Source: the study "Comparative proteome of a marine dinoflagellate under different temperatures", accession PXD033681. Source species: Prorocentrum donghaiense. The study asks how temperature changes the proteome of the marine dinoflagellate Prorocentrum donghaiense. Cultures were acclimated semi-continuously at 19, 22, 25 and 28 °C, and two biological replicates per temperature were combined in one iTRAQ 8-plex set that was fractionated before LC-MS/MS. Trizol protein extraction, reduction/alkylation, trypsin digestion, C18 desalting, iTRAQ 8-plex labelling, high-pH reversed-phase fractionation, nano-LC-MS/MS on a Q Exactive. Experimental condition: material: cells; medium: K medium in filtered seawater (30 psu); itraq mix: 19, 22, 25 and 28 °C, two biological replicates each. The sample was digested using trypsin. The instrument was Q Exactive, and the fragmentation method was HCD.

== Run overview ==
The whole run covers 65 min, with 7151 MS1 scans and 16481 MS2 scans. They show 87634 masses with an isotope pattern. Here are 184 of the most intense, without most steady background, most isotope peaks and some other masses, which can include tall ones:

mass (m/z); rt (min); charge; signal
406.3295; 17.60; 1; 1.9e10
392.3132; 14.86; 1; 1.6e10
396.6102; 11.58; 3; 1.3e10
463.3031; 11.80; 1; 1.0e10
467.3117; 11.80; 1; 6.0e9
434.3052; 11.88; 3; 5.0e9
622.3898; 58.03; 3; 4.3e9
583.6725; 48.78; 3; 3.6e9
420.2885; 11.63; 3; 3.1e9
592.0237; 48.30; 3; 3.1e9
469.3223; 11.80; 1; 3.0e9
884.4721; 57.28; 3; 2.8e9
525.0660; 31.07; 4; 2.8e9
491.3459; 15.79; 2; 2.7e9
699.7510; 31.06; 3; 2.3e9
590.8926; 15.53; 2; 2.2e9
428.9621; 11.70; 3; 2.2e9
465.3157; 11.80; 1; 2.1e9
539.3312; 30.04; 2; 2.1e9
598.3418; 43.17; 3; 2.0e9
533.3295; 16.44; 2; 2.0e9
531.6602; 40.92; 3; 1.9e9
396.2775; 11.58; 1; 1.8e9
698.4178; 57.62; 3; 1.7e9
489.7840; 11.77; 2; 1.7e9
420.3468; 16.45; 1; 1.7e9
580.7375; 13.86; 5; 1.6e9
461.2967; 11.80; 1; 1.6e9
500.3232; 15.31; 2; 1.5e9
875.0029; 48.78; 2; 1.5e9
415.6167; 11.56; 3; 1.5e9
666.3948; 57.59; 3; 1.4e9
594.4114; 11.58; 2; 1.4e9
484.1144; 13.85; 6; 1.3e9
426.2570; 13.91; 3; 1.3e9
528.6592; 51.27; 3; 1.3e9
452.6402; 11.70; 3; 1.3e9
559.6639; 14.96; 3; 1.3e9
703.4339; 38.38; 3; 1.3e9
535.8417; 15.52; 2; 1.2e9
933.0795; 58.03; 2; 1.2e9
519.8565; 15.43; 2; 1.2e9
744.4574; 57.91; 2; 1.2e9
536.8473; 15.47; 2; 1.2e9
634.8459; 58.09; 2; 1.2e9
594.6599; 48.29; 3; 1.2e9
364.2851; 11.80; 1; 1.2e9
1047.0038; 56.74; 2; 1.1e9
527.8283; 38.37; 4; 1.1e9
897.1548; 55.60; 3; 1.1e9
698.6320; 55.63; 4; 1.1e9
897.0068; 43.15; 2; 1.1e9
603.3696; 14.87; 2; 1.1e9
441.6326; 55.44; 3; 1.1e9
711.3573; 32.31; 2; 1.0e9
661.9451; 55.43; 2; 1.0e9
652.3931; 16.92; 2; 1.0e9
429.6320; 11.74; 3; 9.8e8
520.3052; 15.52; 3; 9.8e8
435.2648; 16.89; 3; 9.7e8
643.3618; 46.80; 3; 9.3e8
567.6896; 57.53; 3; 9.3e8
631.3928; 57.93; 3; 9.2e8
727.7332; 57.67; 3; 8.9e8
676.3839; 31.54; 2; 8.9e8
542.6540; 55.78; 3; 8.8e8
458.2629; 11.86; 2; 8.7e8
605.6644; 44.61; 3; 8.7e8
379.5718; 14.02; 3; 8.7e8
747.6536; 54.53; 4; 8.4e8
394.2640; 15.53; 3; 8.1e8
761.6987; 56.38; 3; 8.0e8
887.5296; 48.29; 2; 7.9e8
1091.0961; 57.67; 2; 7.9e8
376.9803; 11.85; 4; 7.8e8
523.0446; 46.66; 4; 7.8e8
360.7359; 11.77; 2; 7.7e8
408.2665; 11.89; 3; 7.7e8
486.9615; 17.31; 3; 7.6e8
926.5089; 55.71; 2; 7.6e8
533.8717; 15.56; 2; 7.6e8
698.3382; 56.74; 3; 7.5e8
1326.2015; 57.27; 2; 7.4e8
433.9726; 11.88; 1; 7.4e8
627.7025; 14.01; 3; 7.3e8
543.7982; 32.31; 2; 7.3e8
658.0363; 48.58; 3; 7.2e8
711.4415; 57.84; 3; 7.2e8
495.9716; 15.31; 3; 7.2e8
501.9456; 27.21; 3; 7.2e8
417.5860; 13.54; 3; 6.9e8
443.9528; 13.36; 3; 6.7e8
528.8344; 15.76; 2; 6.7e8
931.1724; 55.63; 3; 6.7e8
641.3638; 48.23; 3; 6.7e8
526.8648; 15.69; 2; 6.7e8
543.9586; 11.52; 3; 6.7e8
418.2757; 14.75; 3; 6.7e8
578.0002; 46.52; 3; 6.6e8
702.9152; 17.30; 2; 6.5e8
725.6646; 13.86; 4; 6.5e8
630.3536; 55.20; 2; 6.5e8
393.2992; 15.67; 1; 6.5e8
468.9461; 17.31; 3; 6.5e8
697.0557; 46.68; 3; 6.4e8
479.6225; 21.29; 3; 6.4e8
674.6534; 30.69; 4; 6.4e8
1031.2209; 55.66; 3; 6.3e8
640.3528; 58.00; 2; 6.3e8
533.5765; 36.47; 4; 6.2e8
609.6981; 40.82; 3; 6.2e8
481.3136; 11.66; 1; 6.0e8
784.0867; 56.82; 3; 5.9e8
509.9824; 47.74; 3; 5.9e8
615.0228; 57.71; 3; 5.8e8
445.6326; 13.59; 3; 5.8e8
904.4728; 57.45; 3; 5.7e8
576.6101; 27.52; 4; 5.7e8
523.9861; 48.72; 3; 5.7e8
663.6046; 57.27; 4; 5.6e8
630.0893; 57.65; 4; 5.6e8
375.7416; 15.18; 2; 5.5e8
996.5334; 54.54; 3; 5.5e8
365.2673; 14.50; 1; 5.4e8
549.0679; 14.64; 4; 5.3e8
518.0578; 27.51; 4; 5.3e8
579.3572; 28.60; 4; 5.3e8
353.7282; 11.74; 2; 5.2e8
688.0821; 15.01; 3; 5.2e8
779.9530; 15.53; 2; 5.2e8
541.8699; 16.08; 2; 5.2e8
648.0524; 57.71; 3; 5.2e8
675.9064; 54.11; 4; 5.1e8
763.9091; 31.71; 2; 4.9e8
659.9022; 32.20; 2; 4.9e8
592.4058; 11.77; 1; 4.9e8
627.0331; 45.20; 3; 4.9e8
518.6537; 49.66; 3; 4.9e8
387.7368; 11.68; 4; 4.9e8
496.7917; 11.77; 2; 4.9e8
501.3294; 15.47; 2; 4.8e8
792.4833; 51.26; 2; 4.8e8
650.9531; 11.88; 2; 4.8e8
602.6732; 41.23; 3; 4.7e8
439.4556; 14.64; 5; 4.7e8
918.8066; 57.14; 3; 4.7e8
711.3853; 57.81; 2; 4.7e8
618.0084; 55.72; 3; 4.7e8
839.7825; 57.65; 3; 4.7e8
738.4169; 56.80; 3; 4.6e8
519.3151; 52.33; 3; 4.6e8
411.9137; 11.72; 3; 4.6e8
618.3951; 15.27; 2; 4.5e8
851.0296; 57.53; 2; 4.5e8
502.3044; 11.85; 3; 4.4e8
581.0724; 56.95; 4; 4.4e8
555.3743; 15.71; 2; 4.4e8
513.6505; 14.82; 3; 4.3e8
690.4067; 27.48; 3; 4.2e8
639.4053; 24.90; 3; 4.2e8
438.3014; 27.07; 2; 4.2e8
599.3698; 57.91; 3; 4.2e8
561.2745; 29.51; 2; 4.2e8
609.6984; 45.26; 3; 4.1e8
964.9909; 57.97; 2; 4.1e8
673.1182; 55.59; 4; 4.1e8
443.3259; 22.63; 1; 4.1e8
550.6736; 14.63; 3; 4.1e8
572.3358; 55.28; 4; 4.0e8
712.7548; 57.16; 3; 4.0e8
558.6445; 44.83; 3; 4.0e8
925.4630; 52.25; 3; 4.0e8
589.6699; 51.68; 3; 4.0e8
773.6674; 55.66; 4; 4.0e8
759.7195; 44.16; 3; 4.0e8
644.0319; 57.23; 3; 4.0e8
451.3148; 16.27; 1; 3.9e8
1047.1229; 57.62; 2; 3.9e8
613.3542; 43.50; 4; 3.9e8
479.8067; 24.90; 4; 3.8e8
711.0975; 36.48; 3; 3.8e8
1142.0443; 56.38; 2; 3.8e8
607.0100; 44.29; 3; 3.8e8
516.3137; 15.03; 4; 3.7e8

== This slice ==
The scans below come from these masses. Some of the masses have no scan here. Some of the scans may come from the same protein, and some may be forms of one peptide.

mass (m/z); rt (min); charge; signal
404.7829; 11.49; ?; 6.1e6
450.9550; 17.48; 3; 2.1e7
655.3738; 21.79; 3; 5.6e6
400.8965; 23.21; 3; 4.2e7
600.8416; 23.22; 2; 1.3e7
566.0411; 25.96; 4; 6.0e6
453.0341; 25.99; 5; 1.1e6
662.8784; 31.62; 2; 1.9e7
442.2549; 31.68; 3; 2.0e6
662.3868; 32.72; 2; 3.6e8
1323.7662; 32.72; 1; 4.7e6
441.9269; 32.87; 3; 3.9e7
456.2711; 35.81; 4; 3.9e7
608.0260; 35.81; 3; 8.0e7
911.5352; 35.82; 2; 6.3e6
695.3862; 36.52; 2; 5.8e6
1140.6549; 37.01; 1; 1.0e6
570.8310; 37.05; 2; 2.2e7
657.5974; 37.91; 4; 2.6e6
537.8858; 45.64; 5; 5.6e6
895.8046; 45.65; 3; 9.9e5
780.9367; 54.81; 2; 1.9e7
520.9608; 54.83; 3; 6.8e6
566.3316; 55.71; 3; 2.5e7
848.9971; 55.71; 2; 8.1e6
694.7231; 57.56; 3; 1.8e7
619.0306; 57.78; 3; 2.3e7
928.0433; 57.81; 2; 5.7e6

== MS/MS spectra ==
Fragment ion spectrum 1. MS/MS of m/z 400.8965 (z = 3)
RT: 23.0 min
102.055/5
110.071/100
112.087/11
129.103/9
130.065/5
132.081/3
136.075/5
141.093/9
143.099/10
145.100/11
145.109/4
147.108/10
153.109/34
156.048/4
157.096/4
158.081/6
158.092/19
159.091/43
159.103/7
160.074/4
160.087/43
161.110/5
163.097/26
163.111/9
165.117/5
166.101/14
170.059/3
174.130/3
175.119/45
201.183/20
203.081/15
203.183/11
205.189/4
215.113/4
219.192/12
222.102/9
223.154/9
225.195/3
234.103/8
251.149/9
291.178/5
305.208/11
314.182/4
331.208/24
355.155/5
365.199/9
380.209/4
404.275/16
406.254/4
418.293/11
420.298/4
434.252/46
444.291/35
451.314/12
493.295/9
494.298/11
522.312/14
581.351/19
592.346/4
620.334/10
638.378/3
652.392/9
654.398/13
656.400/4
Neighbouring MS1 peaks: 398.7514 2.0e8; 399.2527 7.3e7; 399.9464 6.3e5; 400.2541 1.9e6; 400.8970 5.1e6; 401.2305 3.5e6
Call: [iTRAQ8plex]-EWHLGVR
Estimated confidence: medium
Alternative assignments: none close
Source protein: glycylpeptide N-tetradecanoyltransferase (PCOR1329_LOCUS68789, A0ABN9WRX3, Prorocentrum cordatum), if the peptide is right
Marked peaks:
175.119 → y1
331.208 → y3
444.291 → y4
581.351 → y5
291.178 → y5^2
434.252 → b1
620.334 → b2
158.092 → y1-17
314.182 → y3-17
129.103 → internal GV-28
157.096 → internal GV
223.154 → internal HL-28
251.149 → internal HL
102.055 → Imm-E
110.071 → Imm-H
112.087 → Imm-R-17
159.091 → Imm-W

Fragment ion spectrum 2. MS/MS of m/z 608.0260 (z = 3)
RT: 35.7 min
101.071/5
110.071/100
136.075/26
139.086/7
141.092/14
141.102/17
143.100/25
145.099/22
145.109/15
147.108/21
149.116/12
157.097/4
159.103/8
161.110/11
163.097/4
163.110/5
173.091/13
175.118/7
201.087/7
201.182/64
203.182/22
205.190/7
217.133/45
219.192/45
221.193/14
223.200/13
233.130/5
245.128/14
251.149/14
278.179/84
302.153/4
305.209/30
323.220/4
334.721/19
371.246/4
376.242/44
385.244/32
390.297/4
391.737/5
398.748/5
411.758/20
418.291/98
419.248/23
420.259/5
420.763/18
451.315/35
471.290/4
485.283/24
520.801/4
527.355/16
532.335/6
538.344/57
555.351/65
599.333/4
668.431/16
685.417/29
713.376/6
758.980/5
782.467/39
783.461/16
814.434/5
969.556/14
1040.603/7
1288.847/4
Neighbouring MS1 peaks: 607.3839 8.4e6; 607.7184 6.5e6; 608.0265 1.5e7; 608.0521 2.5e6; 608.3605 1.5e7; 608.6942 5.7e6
Call: [iTRAQ8plex]-IHITAEAPFSK[iTRAQ8plex]
Estimated confidence: high
Alternative assignments: none close
Source protein: Large ribosomal subunit protein eL22 (PCOR1329_LOCUS64142, A0ABN9W594, Prorocentrum cordatum)
Marked peaks:
451.315 → y1
538.344 → y2
685.417 → y3
782.467 → y4
391.737 → y4^2
418.291 → b1
555.351 → b2
278.179 → b2^2
668.431 → b3
334.721 → b3^2
385.244 → b4^2
420.763 → b5^2
969.556 → b6
485.283 → b6^2
1040.603 → b7
520.801 → b7^2
376.242 → b4-18^2
411.758 → b5-18^2
390.297 → a1
527.355 → a2
173.091 → internal TA
201.087 → internal AE
217.133 → internal PF-28
245.128 → internal PF
251.149 → internal HI
110.071 → Imm-H
305.209 → whole tag

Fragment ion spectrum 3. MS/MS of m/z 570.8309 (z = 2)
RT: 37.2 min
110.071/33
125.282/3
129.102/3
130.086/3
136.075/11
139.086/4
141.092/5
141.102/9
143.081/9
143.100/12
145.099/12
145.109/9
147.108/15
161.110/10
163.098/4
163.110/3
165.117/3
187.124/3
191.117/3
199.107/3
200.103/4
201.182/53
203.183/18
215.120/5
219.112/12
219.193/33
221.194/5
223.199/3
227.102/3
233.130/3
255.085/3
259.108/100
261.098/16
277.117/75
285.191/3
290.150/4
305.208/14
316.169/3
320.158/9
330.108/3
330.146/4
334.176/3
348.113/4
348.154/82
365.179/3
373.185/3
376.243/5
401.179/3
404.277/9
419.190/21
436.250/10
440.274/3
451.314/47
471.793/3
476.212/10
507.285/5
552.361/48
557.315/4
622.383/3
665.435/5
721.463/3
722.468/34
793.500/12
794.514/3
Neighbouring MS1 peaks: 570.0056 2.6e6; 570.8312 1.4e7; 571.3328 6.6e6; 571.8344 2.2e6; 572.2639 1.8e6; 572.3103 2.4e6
Call: [Acetyl]-SFAAGLTK[iTRAQ8plex]
Estimated confidence: high
Alternative assignments: none close
Source protein: Uncharacterized protein (PCOR1329_LOCUS55968, A0ABN9VA30, Prorocentrum cordatum)
Marked peaks:
451.314 → y1
552.361 → y2
722.468 → y4
793.500 → y5
277.117 → b2
348.154 → b3
419.190 → b4
476.212 → b5
259.108 → b2-18
330.146 → b3-18
401.179 → b4-18
320.158 → a3
143.081 → internal AA
191.117 → internal FA-28
200.103 → internal AAG
219.112 → internal FA
290.150 → internal FAA
305.208 → whole tag

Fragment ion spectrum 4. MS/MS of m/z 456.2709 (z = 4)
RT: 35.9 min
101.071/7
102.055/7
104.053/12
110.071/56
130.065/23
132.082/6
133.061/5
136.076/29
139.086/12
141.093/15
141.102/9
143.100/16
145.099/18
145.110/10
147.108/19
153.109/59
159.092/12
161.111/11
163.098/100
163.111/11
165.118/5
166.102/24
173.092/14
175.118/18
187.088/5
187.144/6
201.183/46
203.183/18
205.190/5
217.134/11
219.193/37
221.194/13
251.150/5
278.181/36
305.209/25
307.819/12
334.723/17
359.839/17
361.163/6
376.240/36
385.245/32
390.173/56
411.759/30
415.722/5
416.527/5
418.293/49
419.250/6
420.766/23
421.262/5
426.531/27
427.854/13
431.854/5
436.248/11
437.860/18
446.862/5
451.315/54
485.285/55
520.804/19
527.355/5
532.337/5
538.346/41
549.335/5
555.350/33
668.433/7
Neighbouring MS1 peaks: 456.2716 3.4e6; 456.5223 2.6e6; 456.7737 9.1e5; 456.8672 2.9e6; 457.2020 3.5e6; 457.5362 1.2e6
Same neutral mass as scan 2, in a different charge state and at about the same time. Recurring here: that scan's b3, b3^2, b4^2, b5^2, b6^2, b7^2, y1 and y2.
Call: [iTRAQ8plex]-IHITAEAPFSK[iTRAQ8plex]
Estimated confidence: high
Alternative assignments: none close
Source protein: Large ribosomal subunit protein eL22 (PCOR1329_LOCUS64142, A0ABN9W594, Prorocentrum cordatum)
Marked peaks:
451.315 → y1
538.346 → y2
418.293 → b1
555.350 → b2
278.181 → b2^2
668.433 → b3
334.723 → b3^2
385.245 → b4^2
420.766 → b5^2
485.285 → b6^2
520.804 → b7^2
376.240 → b4-18^2
411.759 → b5-18^2
527.355 → a2
102.055 → Imm-E
110.071 → Imm-H
305.209 → whole tag

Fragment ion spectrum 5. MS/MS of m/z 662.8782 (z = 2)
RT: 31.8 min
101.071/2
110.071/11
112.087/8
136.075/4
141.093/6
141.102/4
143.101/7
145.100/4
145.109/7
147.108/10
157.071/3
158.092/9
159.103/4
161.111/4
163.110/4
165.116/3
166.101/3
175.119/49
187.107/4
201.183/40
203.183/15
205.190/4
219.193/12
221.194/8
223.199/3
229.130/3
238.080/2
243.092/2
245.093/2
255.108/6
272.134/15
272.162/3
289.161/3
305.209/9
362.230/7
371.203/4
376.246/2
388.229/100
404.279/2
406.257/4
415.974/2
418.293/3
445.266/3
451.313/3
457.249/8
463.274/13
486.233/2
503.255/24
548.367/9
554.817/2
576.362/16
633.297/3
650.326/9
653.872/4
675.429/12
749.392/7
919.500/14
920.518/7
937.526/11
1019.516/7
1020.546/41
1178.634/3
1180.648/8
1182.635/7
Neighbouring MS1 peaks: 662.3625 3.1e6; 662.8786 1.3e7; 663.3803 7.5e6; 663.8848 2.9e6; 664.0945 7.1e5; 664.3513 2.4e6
Call: [iTRAQ8plex]-TGIVFN[Deamidated]VNR
Estimated confidence: high
Alternative assignments: none close
Source protein: Ribosomal protein L21 (PCOR1329_LOCUS34078, A0ABN9SZZ1, Prorocentrum cordatum)
Marked peaks:
175.119 → y1
289.161 → y2
388.229 → y3
503.255 → y4
650.326 → y5
749.392 → y6
919.500 → y8
406.257 → b1
463.274 → b2
576.362 → b3
675.429 → b4
937.526 → b6
158.092 → y1-17
272.134 → y2-17
371.203 → y3-17
486.233 → y4-17
633.297 → y5-17
445.266 → b2-18
920.518 → b6-17
548.367 → a3
653.872 → precursor-18^2
112.087 → Imm-R-17
305.209 → whole tag

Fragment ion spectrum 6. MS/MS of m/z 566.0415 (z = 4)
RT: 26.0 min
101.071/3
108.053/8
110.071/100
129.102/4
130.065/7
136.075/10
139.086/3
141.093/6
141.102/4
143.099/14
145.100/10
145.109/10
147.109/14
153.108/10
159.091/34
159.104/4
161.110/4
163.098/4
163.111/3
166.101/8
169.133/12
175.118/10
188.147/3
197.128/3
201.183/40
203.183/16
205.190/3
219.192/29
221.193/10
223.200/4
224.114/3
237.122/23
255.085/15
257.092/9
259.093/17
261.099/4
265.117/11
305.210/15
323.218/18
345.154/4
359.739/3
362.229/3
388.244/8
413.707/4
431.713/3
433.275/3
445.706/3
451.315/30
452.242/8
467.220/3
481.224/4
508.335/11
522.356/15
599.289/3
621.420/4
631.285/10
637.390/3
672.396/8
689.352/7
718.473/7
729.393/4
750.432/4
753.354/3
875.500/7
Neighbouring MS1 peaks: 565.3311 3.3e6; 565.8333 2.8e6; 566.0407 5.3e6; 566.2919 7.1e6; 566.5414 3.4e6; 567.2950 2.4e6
Call: [iTRAQ8plex]-M[Oxidation]WDHAWNHINQGK[iTRAQ8plex]
Estimated confidence: fairly high
Alternative assignments: none close
Source protein: Uncharacterized protein (PCOR1329_LOCUS11393, A0ABN9QIN9, Prorocentrum cordatum)
Marked peaks:
451.315 → y1
508.335 → y2
750.432 → y4
452.242 → b1
753.354 → b3
445.706 → b4^2
481.224 → b5^2
631.285 → b7^2
689.352 → b3-64
101.071 → Imm-Q
110.071 → Imm-H
159.091 → Imm-W
305.210 → whole tag

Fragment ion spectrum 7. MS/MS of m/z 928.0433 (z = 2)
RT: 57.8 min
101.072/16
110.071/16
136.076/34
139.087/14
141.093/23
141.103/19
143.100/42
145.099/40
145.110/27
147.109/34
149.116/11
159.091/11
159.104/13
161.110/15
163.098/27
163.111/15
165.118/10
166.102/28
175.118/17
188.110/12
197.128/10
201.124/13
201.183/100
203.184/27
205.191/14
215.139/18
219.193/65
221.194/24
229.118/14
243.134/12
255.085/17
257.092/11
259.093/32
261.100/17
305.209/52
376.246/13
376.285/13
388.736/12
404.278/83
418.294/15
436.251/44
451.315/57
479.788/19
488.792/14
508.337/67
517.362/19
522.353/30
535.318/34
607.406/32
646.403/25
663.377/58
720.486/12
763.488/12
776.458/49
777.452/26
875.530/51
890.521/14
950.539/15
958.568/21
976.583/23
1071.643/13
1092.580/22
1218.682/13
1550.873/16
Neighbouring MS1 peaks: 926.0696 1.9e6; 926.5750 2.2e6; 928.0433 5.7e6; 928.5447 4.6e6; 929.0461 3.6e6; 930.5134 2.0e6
Call: [iTRAQ8plex]-VLEMISDLQAK[iTRAQ8plex]
Estimated confidence: very low
Alternative assignments: [iTRAQ8plex]-VIEMLSDLQAK[iTRAQ8plex], very low; [iTRAQ8plex]-VLEMLSDLQAK[iTRAQ8plex], very low
Source protein: DUF218 domain-containing protein (PCOR1329_LOCUS68255, A0ABN9WPK8, Prorocentrum cordatum)
Marked peaks for the leading candidate:
451.315 → y1
522.353 → y2
763.488 → y4
404.278 → b1
517.362 → b2
646.403 → b3
777.452 → b4
890.521 → b5
1092.580 → b7
376.285 → a1
101.072 → Imm-Q
305.209 → whole tag

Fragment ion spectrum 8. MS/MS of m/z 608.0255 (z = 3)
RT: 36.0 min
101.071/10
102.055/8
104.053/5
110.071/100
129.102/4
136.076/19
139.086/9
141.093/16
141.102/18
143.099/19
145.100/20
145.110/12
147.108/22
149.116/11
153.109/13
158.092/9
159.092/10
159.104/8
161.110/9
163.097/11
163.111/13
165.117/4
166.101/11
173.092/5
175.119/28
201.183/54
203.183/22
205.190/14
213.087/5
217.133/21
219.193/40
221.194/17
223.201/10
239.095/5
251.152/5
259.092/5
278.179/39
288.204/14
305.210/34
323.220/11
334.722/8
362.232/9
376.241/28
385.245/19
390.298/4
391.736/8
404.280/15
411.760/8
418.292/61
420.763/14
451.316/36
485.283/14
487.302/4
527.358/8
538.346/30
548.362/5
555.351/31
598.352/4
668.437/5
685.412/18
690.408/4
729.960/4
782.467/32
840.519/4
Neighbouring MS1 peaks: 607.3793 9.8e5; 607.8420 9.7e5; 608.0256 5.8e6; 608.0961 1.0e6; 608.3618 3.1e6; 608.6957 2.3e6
Same neutral mass as scan 4, in a different charge state and at about the same time. Recurring here: that scan's b2^2, b3, b3^2, b4^2, b5^2, b6^2, y1 and y2.
Call: [iTRAQ8plex]-IHITAEAPFSK[iTRAQ8plex]
Estimated confidence: high
Alternative assignments: none close
Source protein: Large ribosomal subunit protein eL22 (PCOR1329_LOCUS64142, A0ABN9W594, Prorocentrum cordatum)
Marked peaks:
451.316 → y1
538.346 → y2
685.412 → y3
782.467 → y4
391.736 → y4^2
418.292 → b1
555.351 → b2
278.179 → b2^2
668.437 → b3
334.722 → b3^2
385.245 → b4^2
840.519 → b5
420.763 → b5^2
485.283 → b6^2
376.241 → b4-18^2
411.760 → b5-18^2
390.298 → a1
527.358 → a2
173.092 → internal TA
102.055 → Imm-E
110.071 → Imm-H
305.210 → whole tag

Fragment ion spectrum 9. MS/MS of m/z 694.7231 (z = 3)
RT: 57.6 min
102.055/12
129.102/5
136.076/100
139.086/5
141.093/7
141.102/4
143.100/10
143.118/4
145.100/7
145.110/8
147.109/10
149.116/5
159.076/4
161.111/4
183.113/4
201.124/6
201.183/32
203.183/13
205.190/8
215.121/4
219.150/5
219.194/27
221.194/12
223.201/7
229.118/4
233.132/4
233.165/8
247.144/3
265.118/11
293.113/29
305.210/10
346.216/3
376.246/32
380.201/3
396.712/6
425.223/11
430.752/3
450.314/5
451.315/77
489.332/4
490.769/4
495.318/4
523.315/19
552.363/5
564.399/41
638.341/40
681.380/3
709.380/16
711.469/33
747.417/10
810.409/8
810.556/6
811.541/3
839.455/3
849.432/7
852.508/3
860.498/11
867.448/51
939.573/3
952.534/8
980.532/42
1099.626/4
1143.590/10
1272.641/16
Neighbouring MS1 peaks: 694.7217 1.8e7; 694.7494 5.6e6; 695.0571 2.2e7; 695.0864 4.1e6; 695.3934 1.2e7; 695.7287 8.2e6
Call: [iTRAQ8plex]-AFN[Deamidated]ATGIYEVFLK[iTRAQ8plex]
Estimated confidence: fairly high
Alternative assignments: none close
Source protein: Uncharacterized protein (PCOR1329_LOCUS11393, A0ABN9QIN9, Prorocentrum cordatum)
Marked peaks:
451.315 → y1
564.399 → y2
711.469 → y3
939.573 → y5
376.246 → b1
523.315 → b2
638.341 → b3
709.380 → b4
867.448 → b6
980.532 → b7
1143.590 → b8
1272.641 → b9
849.432 → b6-18
495.318 → a2
681.380 → a4
839.455 → a6
952.534 → a7
159.076 → internal TG
201.124 → internal EV-28
219.150 → internal VF-28
229.118 → internal EV
247.144 → internal VF
265.118 → internal YE-28
293.113 → internal YE
102.055 → Imm-E
136.076 → Imm-Y
305.210 → whole tag

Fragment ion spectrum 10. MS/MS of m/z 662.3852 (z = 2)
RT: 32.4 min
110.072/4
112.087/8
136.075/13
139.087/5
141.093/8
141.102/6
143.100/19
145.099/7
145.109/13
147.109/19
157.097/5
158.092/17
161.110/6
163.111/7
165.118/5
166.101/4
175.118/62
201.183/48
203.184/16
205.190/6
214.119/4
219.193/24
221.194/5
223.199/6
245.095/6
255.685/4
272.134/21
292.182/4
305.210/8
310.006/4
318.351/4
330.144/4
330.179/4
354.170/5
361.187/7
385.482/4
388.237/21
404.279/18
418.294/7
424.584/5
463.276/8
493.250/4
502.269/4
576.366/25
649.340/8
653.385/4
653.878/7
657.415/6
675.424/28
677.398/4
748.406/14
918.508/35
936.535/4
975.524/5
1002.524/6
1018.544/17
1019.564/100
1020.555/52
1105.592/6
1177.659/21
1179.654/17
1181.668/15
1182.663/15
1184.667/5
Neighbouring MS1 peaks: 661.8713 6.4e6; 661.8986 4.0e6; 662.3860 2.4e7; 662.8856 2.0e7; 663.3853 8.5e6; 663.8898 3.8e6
Against scan 5, this peptide measures about 0.99 Da lighter. Shared peaks include scan 5's b2, b3, b4, y1 and y3. Moved by the same mass: that scan's b6 to 936.535, y4 to 502.269, y5 to 649.340, y6 to 748.406, y8 to 918.508.
Call: [iTRAQ8plex]-TGIVFNVNR
Estimated confidence: high
Alternative assignments: none close
Source protein: Ribosomal protein L21 (PCOR1329_LOCUS34078, A0ABN9SZZ1, Prorocentrum cordatum)
Marked peaks:
175.118 → y1
388.237 → y3
502.269 → y4
649.340 → y5
748.406 → y6
918.508 → y8
463.276 → b2
576.366 → b3
675.424 → b4
936.535 → b6
158.092 → y1-17
272.134 → y2-17
657.415 → b4-18
653.385 → precursor-18^2
653.878 → precursor-17^2
361.187 → internal VFN
112.087 → Imm-R-17
305.210 → whole tag

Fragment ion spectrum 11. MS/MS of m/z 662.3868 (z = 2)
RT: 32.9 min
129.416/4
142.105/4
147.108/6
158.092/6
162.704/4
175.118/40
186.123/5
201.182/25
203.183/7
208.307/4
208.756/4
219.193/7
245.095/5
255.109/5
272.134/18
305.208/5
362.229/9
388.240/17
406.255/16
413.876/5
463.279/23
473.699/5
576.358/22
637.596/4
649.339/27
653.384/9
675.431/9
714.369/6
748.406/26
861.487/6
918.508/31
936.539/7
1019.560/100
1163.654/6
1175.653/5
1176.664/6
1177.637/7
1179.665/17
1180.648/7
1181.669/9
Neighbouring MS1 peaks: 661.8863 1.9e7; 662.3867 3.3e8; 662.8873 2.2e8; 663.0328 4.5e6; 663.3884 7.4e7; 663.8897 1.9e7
Same precursor as scan 10. The peaks in common include scan 10's b2, b3, b4, b6, y1, y5, y6 and y8.
Call: [iTRAQ8plex]-TGIVFNVNR
Estimated confidence: high
Alternative assignments: none close
Source protein: Ribosomal protein L21 (PCOR1329_LOCUS34078, A0ABN9SZZ1, Prorocentrum cordatum)
Marked peaks:
175.118 → y1
649.339 → y5
748.406 → y6
861.487 → y7
918.508 → y8
406.255 → b1
463.279 → b2
576.358 → b3
675.431 → b4
936.539 → b6
158.092 → y1-17
272.134 → y2-17
653.384 → precursor-18^2
305.208 → whole tag

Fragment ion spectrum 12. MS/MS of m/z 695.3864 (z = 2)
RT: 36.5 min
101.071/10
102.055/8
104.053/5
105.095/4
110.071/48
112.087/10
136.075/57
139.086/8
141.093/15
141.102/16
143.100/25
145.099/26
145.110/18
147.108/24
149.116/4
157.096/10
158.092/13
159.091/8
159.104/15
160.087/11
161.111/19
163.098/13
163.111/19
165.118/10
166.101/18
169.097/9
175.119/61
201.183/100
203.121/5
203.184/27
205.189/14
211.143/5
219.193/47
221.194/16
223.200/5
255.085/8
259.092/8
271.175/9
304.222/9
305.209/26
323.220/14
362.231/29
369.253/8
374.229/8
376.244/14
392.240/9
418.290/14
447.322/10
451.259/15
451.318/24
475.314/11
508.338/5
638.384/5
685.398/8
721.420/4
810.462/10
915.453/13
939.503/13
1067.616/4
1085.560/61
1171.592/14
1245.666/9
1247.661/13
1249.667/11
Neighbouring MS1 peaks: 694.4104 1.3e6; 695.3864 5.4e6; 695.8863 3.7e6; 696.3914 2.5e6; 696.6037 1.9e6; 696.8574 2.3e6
Call: [iTRAQ8plex]-GLYTAEYLR
Estimated confidence: high
Alternative assignments: none close
Source protein: EF-hand domain-containing protein (PCOR1329_LOCUS31175, A0ABN9SNQ0, Prorocentrum cordatum)
Marked peaks:
175.119 → y1
451.259 → y3
915.453 → y7
362.231 → b1
475.314 → b2
638.384 → b3
810.462 → b5
939.503 → b6
158.092 → y1-17
271.175 → y2-17
721.420 → b4-18
447.322 → a2
102.055 → Imm-E
112.087 → Imm-R-17
136.075 → Imm-Y
305.209 → whole tag

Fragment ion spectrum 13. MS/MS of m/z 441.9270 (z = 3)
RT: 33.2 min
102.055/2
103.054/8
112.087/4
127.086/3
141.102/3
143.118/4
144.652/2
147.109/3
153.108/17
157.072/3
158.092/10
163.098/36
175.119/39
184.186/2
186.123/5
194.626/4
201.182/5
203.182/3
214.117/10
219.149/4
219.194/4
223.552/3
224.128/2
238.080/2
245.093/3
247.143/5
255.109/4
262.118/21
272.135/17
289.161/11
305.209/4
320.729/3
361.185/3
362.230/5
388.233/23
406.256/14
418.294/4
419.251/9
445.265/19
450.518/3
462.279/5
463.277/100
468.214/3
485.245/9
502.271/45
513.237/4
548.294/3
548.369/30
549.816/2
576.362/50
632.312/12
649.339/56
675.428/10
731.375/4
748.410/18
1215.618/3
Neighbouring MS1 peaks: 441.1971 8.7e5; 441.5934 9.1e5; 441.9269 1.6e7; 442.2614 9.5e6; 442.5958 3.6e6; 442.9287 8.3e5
The same neutral mass as scan 11, at another charge and at about the same time. The peaks in common include scan 11's b1, b2, b3, b4, y1, y5 and y6.
Call: [iTRAQ8plex]-TGIVFNVNR
Estimated confidence: high
Alternative assignments: none close
Source protein: Ribosomal protein L21 (PCOR1329_LOCUS34078, A0ABN9SZZ1, Prorocentrum cordatum)
Marked peaks:
175.119 → y1
289.161 → y2
388.233 → y3
502.271 → y4
649.339 → y5
748.410 → y6
406.256 → b1
463.277 → b2
576.362 → b3
675.428 → b4
158.092 → y1-17
272.135 → y2-17
485.245 → y4-17
632.312 → y5-17
731.375 → y6-17
445.265 → b2-18
548.369 → a3
186.123 → internal NV-28
214.117 → internal NV
219.149 → internal VF-28
247.143 → internal VF
262.118 → internal FN
361.185 → internal VFN
112.087 → Imm-R-17
305.209 → whole tag

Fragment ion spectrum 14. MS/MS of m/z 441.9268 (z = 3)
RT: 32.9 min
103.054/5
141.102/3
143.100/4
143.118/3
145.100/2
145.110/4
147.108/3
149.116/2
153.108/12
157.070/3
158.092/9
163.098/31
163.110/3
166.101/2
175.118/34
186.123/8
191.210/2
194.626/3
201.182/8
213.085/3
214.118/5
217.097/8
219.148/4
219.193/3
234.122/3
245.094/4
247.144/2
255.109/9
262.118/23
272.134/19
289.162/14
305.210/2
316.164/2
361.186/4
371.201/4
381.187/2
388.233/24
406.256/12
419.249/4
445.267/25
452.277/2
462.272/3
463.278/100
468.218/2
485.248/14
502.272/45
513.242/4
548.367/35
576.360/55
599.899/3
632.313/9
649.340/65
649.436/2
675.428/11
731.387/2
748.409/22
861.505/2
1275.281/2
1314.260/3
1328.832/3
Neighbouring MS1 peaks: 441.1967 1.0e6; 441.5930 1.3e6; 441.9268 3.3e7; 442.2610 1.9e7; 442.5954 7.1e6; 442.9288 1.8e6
Same neutral mass as scan 11, at another charge and at about the same time. Shared peaks include scan 11's b1, b2, b3, b4, y1, y5, y6 and y7.
Call: [iTRAQ8plex]-TGIVFNVNR
Estimated confidence: high
Alternative assignments: none close
Source protein: Ribosomal protein L21 (PCOR1329_LOCUS34078, A0ABN9SZZ1, Prorocentrum cordatum)
Marked peaks:
175.118 → y1
289.162 → y2
388.233 → y3
502.272 → y4
649.340 → y5
748.409 → y6
861.505 → y7
406.256 → b1
463.278 → b2
576.360 → b3
675.428 → b4
158.092 → y1-17
272.134 → y2-17
371.201 → y3-17
485.248 → y4-17
632.313 → y5-17
731.387 → y6-17
445.267 → b2-18
548.367 → a3
186.123 → internal NV-28
214.118 → internal NV
219.148 → internal VF-28
234.122 → internal FN-28
247.144 → internal VF
262.118 → internal FN
361.186 → internal VFN
305.210 → whole tag

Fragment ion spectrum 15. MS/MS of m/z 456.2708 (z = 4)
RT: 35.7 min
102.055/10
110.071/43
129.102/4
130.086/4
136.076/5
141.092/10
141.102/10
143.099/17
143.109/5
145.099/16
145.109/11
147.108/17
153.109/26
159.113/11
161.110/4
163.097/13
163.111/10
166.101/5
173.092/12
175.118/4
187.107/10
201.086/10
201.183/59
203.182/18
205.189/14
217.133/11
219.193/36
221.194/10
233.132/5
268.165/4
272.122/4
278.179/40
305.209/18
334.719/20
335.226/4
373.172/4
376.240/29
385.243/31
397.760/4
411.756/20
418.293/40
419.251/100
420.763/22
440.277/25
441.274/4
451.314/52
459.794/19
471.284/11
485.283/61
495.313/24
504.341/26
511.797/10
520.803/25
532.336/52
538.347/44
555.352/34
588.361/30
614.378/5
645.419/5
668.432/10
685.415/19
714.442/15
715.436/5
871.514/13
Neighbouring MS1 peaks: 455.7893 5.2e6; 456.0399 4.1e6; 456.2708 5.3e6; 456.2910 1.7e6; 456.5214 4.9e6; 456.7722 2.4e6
Same precursor as scan 4 and at about the same time. Shared peaks include that scan's b3, b3^2, b4^2, b5^2, b6^2, b7^2, y1 and y2.
Call: [iTRAQ8plex]-IHITAEAPFSK[iTRAQ8plex]
Estimated confidence: high
Alternative assignments: none close
Source protein: Large ribosomal subunit protein eL22 (PCOR1329_LOCUS64142, A0ABN9W594, Prorocentrum cordatum)
Marked peaks:
451.314 → y1
538.347 → y2
685.415 → y3
418.293 → b1
555.352 → b2
278.179 → b2^2
668.432 → b3
334.719 → b3^2
385.243 → b4^2
420.763 → b5^2
485.283 → b6^2
520.803 → b7^2
376.240 → b4-18^2
411.756 → b5-18^2
511.797 → b7-18^2
173.092 → internal TA
201.086 → internal AE
272.122 → internal AEA
373.172 → internal TAEA
102.055 → Imm-E
110.071 → Imm-H
305.209 → whole tag

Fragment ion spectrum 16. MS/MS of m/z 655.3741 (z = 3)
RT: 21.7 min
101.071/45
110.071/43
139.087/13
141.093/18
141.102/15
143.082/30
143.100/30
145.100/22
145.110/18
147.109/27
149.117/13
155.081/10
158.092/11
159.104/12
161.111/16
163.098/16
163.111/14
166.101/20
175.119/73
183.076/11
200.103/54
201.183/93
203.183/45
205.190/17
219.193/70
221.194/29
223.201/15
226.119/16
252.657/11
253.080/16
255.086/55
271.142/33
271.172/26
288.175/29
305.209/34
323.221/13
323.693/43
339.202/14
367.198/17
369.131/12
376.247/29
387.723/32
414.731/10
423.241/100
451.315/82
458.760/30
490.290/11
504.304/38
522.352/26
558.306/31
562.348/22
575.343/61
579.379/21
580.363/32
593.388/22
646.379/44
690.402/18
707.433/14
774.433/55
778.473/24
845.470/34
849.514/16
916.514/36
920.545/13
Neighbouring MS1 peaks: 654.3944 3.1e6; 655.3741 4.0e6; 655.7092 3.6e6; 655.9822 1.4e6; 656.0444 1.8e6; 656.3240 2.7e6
Call: [iTRAQ8plex]-AQAAQAAQAAAQQK[iTRAQ8plex]
Estimated confidence: high
Alternative assignments: none close
Source protein: SH3 domain-containing protein (PCOR1329_LOCUS26719, A0ABN9S7D0, Prorocentrum cordatum)
Marked peaks:
451.315 → y1
579.379 → y2
707.433 → y3
778.473 → y4
849.514 → y5
920.545 → y6
376.247 → b1
504.304 → b2
575.343 → b3
646.379 → b4
774.433 → b5
845.470 → b6
916.514 → b7
562.348 → y2-17
690.402 → y3-17
271.142 → internal QAA
101.071 → Imm-Q
305.209 → whole tag

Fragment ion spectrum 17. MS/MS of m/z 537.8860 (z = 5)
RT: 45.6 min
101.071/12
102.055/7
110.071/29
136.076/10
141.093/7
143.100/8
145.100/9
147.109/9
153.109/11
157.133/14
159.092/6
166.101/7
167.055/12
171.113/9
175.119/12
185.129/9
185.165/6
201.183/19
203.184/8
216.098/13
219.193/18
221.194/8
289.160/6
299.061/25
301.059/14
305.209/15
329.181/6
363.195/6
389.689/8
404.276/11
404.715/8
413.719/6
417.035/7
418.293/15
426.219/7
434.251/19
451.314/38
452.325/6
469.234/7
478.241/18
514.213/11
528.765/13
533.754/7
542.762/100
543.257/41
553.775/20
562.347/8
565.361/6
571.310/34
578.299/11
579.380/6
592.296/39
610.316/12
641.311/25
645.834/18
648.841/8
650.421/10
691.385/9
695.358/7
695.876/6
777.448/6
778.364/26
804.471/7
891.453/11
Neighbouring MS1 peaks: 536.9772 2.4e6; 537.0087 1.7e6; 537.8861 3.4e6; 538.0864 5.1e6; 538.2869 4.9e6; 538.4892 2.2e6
Call: [iTRAQ8plex]-EHPGTEEVLVALSQLHSQHNR
Estimated confidence: high
Alternative assignments: none close
Source protein: Signal recognition particle subunit SRP72 (PCOR1329_LOCUS83346, A0ABN9Y7X1, Prorocentrum cordatum)
Marked peaks:
175.119 → y1
289.160 → y2
426.219 → y3
641.311 → y5
778.364 → y6
389.689 → y6^2
891.453 → y7
553.775 → y9^2
610.316 → y10^2
645.834 → y11^2
695.358 → y12^2
434.251 → b1
571.310 → b2
363.195 → b4^2
413.719 → b5^2
478.241 → b6^2
542.762 → b7^2
592.296 → b8^2
648.841 → b9^2
404.715 → b5-18^2
469.234 → b6-18^2
533.754 → b7-18^2
157.133 → internal AL-28
171.113 → internal VA
185.129 → internal AL
216.098 → internal SQ
329.181 → internal LSQ
514.213 → internal PGTEE
101.071 → Imm-Q
102.055 → Imm-E
110.071 → Imm-H
305.209 → whole tag

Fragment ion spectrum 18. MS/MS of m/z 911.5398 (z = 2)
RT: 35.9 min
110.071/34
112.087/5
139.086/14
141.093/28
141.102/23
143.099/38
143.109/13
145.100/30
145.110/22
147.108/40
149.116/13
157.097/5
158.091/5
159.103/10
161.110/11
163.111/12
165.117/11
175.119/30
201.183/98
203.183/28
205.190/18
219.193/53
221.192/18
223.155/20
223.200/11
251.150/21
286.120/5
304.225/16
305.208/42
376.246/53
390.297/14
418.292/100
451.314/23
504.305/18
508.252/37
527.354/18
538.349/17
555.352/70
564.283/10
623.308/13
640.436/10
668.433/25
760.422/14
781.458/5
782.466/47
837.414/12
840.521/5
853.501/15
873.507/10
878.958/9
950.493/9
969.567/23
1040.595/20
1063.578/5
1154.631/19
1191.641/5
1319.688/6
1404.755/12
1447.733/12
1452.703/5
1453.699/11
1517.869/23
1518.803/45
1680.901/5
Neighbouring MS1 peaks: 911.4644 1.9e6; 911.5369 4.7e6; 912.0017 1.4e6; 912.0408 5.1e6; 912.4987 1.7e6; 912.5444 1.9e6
The same neutral mass as scan 2, at another charge and at about the same time. Shared peaks include that scan's b1, b2, b3, b6, b7, y1, y2 and y4.
Call: [iTRAQ8plex]-IHITAEAPFSK[iTRAQ8plex]
Estimated confidence: high
Alternative assignments: none close
Source protein: Large ribosomal subunit protein eL22 (PCOR1329_LOCUS64142, A0ABN9W594, Prorocentrum cordatum)
Marked peaks:
451.314 → y1
538.349 → y2
782.466 → y4
853.501 → y5
1154.631 → y8
1404.755 → y10
418.292 → b1
555.352 → b2
668.433 → b3
840.521 → b5
969.567 → b6
1040.595 → b7
390.297 → a1
527.354 → a2
640.436 → a3
110.071 → Imm-H
305.208 → whole tag

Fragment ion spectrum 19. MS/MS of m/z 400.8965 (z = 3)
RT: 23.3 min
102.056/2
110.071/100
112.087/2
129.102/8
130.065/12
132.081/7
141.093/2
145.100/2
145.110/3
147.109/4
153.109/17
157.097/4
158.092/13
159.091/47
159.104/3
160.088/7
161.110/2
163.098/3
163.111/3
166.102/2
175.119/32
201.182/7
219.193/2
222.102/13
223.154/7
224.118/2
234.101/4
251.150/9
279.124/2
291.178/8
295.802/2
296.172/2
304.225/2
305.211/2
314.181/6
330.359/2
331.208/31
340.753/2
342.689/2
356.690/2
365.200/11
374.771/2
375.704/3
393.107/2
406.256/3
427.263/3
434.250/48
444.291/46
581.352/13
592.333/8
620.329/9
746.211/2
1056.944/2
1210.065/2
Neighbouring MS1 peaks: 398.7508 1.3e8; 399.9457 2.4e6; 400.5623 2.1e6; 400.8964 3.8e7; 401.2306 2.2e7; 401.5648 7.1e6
Call: [iTRAQ8plex]-EWHLGVR
Estimated confidence: fairly high
Alternative assignments: none close
Source protein: glycylpeptide N-tetradecanoyltransferase (PCOR1329_LOCUS68789, A0ABN9WRX3, Prorocentrum cordatum)
Marked peaks:
175.119 → y1
331.208 → y3
444.291 → y4
581.352 → y5
291.178 → y5^2
434.250 → b1
620.329 → b2
158.092 → y1-17
314.181 → y3-17
427.263 → y4-17
375.704 → y6-17^2
406.256 → a1
592.333 → a2
129.102 → internal GV-28
157.097 → internal GV
223.154 → internal HL-28
251.150 → internal HL
102.056 → Imm-E
110.071 → Imm-H
112.087 → Imm-R-17
159.091 → Imm-W
305.211 → whole tag

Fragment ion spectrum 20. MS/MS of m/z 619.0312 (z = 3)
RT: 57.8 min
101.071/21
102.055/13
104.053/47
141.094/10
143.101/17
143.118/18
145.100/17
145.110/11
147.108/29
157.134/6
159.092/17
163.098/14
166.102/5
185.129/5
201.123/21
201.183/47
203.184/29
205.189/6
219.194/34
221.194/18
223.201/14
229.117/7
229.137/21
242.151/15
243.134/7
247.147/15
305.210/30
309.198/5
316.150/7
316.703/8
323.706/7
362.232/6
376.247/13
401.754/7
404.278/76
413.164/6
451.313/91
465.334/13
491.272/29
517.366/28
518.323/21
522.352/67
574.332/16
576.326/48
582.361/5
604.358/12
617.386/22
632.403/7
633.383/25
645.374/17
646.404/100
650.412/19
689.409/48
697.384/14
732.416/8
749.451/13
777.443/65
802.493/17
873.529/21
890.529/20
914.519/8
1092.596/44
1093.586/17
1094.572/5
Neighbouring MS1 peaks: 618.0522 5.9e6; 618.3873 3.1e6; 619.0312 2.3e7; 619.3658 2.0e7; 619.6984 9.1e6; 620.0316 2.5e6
Call: [iTRAQ8plex]-VLEMISDLQAK[iTRAQ8plex]
Estimated confidence: very low
Alternative assignments: [iTRAQ8plex]-VIEMLSDLQAK[iTRAQ8plex], very low; [iTRAQ8plex]-VLEMLSDLQAK[iTRAQ8plex], very low
Source protein: DUF218 domain-containing protein (PCOR1329_LOCUS68255, A0ABN9WPK8, Prorocentrum cordatum)
Marked peaks for the leading candidate:
451.313 → y1
522.352 → y2
650.412 → y3
404.278 → b1
517.366 → b2
646.404 → b3
777.443 → b4
890.529 → b5
1092.596 → b7
632.403 → y3-18
633.383 → y3-17
749.451 → a4
201.123 → internal IS
229.117 → internal DL
242.151 → internal LQ
243.134 → internal LE
316.150 → internal ISD
101.071 → Imm-Q
102.055 → Imm-E
104.053 → Imm-M
305.210 → whole tag
Probably co-isolated: [iTRAQ8plex]-AAELLALAETIK[iTRAQ8plex] (3+), giving b3 576.326, b4 689.409, b5 802.493, b6 873.529

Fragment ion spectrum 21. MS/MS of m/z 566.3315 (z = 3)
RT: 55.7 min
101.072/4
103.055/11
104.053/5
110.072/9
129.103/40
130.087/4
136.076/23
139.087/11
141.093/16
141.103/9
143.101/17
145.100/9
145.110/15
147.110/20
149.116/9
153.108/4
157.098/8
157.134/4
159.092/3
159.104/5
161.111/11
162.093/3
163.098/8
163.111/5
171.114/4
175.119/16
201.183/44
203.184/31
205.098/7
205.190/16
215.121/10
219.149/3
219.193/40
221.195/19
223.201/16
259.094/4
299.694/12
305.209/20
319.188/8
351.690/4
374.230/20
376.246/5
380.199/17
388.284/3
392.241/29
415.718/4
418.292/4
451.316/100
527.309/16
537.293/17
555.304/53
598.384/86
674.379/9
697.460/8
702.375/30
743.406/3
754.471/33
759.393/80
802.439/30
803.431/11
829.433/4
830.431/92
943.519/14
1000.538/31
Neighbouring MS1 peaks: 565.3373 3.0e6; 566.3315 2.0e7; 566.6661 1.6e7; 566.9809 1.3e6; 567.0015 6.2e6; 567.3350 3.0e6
Call: [iTRAQ8plex]-SYFGALGVFK[iTRAQ8plex]
Estimated confidence: high
Alternative assignments: none close
Source protein: Uncharacterized protein (PCOR1329_LOCUS44804, A0ABN9U406, Prorocentrum cordatum)
Marked peaks:
451.316 → y1
598.384 → y2
299.694 → y2^2
697.460 → y3
754.471 → y4
392.241 → b1
555.304 → b2
702.375 → b3
759.393 → b4
830.431 → b5
943.519 → b6
1000.538 → b7
537.293 → b2-18
527.309 → a2
674.379 → a3
802.439 → a5
129.103 → internal GV-28
157.098 → internal GV
171.114 → internal LG
205.098 → internal FG
136.076 → Imm-Y
305.209 → whole tag

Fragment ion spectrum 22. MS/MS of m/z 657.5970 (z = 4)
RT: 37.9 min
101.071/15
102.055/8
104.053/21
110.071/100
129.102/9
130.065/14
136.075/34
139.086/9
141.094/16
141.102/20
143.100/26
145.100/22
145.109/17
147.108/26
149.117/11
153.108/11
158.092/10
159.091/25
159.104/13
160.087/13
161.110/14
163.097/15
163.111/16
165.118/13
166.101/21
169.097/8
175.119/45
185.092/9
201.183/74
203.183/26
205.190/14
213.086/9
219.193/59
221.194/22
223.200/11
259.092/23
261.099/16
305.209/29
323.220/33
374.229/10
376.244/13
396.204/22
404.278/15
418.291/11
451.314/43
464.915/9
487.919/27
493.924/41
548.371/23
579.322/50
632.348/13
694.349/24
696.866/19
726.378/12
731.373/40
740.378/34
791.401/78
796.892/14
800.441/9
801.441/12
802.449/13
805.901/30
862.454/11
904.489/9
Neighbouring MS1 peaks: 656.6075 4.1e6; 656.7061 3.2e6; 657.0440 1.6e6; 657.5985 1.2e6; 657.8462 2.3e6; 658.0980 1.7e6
Call: no peptide assigned

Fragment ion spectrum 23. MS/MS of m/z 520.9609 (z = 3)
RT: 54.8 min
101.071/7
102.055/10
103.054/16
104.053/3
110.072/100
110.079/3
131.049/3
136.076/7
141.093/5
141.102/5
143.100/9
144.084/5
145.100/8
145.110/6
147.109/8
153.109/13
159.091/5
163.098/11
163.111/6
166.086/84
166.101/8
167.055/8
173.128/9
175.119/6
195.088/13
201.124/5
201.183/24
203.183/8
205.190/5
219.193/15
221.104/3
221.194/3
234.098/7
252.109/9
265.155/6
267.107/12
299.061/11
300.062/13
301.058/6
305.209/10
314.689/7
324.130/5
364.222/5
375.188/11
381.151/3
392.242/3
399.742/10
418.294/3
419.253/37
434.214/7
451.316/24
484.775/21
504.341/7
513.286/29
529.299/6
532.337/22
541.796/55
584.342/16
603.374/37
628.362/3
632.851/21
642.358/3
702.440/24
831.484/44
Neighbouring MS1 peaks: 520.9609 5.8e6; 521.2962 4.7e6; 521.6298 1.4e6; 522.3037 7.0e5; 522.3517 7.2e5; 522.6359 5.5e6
Call: [iTRAQ8plex]-NLAVEHGGLSLF
Estimated confidence: high
Alternative assignments: none close
Source protein: H(+)-transporting two-sector ATPase (atpB, A8CCZ5, Prorocentrum micans)
Marked peaks:
166.086 → y1
419.253 → b1
532.337 → b2
603.374 → b3
702.440 → b4
831.484 → b5
484.775 → b6^2
513.286 → b7^2
541.796 → b8^2
632.851 → b10-18^2
504.341 → a2
173.128 → internal LS-28
195.088 → internal HG
201.124 → internal LS
252.109 → internal HGG
267.107 → internal EH
324.130 → internal EHG
381.151 → internal EHGG
102.055 → Imm-E
110.072 → Imm-H
305.209 → whole tag

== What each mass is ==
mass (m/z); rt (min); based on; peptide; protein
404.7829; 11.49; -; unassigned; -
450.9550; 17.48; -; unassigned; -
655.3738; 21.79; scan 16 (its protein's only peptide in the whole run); [iTRAQ8plex]-AQAAQAAQAAAQQK[iTRAQ8plex]; SH3 domain-containing protein (A0ABN9S7D0) (rests on one peptide)
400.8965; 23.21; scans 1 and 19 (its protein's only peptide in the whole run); [iTRAQ8plex]-EWHLGVR; glycylpeptide N-tetradecanoyltransferase (A0ABN9WRX3) (rests on one peptide)
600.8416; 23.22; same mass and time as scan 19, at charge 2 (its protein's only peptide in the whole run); [iTRAQ8plex]-EWHLGVR; glycylpeptide N-tetradecanoyltransferase (A0ABN9WRX3) (rests on one peptide)
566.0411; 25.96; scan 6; [iTRAQ8plex]-M[Oxidation]WDHAWNHINQGK[iTRAQ8plex]; Uncharacterized protein (A0ABN9QIN9)
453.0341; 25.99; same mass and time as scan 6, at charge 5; [iTRAQ8plex]-M[Oxidation]WDHAWNHINQGK[iTRAQ8plex]; Uncharacterized protein (A0ABN9QIN9)
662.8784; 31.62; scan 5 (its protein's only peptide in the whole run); [iTRAQ8plex]-TGIVFN[Deamidated]VNR; Ribosomal protein L21 (A0ABN9SZZ1) (rests on one peptide)
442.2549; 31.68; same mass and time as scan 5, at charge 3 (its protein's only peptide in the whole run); [iTRAQ8plex]-TGIVFN[Deamidated]VNR; Ribosomal protein L21 (A0ABN9SZZ1) (rests on one peptide)
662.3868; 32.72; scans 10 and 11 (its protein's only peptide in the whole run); [iTRAQ8plex]-TGIVFNVNR; Ribosomal protein L21 (A0ABN9SZZ1) (rests on one peptide)
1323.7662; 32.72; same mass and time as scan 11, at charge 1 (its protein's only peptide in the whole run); [iTRAQ8plex]-TGIVFNVNR; Ribosomal protein L21 (A0ABN9SZZ1) (rests on one peptide)
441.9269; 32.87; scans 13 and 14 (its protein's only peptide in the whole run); [iTRAQ8plex]-TGIVFNVNR; Ribosomal protein L21 (A0ABN9SZZ1) (rests on one peptide)
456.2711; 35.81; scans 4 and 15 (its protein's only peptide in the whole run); [iTRAQ8plex]-IHITAEAPFSK[iTRAQ8plex]; Large ribosomal subunit protein eL22 (A0ABN9W594) (rests on one peptide)
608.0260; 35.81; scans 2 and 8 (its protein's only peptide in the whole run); [iTRAQ8plex]-IHITAEAPFSK[iTRAQ8plex]; Large ribosomal subunit protein eL22 (A0ABN9W594) (rests on one peptide)
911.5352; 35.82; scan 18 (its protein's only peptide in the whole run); [iTRAQ8plex]-IHITAEAPFSK[iTRAQ8plex]; Large ribosomal subunit protein eL22 (A0ABN9W594) (rests on one peptide)
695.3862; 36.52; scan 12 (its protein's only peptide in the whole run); [iTRAQ8plex]-GLYTAEYLR; EF-hand domain-containing protein (A0ABN9SNQ0) (rests on one peptide)
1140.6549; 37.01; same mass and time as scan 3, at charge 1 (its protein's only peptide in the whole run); [Acetyl]-SFAAGLTK[iTRAQ8plex]; Uncharacterized protein (A0ABN9VA30) (rests on one peptide)
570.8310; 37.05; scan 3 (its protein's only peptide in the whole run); [Acetyl]-SFAAGLTK[iTRAQ8plex]; Uncharacterized protein (A0ABN9VA30) (rests on one peptide)
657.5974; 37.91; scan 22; unassigned; -
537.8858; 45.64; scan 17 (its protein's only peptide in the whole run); [iTRAQ8plex]-EHPGTEEVLVALSQLHSQHNR; Signal recognition particle subunit SRP72 (A0ABN9Y7X1) (rests on one peptide)
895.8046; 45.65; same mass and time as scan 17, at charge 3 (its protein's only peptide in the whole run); [iTRAQ8plex]-EHPGTEEVLVALSQLHSQHNR; Signal recognition particle subunit SRP72 (A0ABN9Y7X1) (rests on one peptide)
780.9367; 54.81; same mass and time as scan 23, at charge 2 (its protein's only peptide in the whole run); [iTRAQ8plex]-NLAVEHGGLSLF; atpB (rests on one peptide)
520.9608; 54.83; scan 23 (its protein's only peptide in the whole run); [iTRAQ8plex]-NLAVEHGGLSLF; atpB (rests on one peptide)
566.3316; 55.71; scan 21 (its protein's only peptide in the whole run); [iTRAQ8plex]-SYFGALGVFK[iTRAQ8plex]; Uncharacterized protein (A0ABN9U406) (rests on one peptide)
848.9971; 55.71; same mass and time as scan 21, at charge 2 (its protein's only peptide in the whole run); [iTRAQ8plex]-SYFGALGVFK[iTRAQ8plex]; Uncharacterized protein (A0ABN9U406) (rests on one peptide)
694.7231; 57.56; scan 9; [iTRAQ8plex]-AFN[Deamidated]ATGIYEVFLK[iTRAQ8plex]; Uncharacterized protein (A0ABN9QIN9)
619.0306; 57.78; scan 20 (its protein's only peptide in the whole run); [iTRAQ8plex]-VLEMISDLQAK[iTRAQ8plex] (I or L uncertain); DUF218 domain-containing protein (A0ABN9WPK8) (rests on one peptide)
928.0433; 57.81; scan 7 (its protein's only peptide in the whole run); [iTRAQ8plex]-VLEMISDLQAK[iTRAQ8plex] (I or L uncertain); DUF218 domain-containing protein (A0ABN9WPK8) (rests on one peptide)

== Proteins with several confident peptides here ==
- Scans 6 and 9: 2 peptides of Uncharacterized protein (PCOR1329_LOCUS11393, A0ABN9QIN9, Prorocentrum cordatum). These scans cover residues 55-67 and 90-102 of its 117 residues.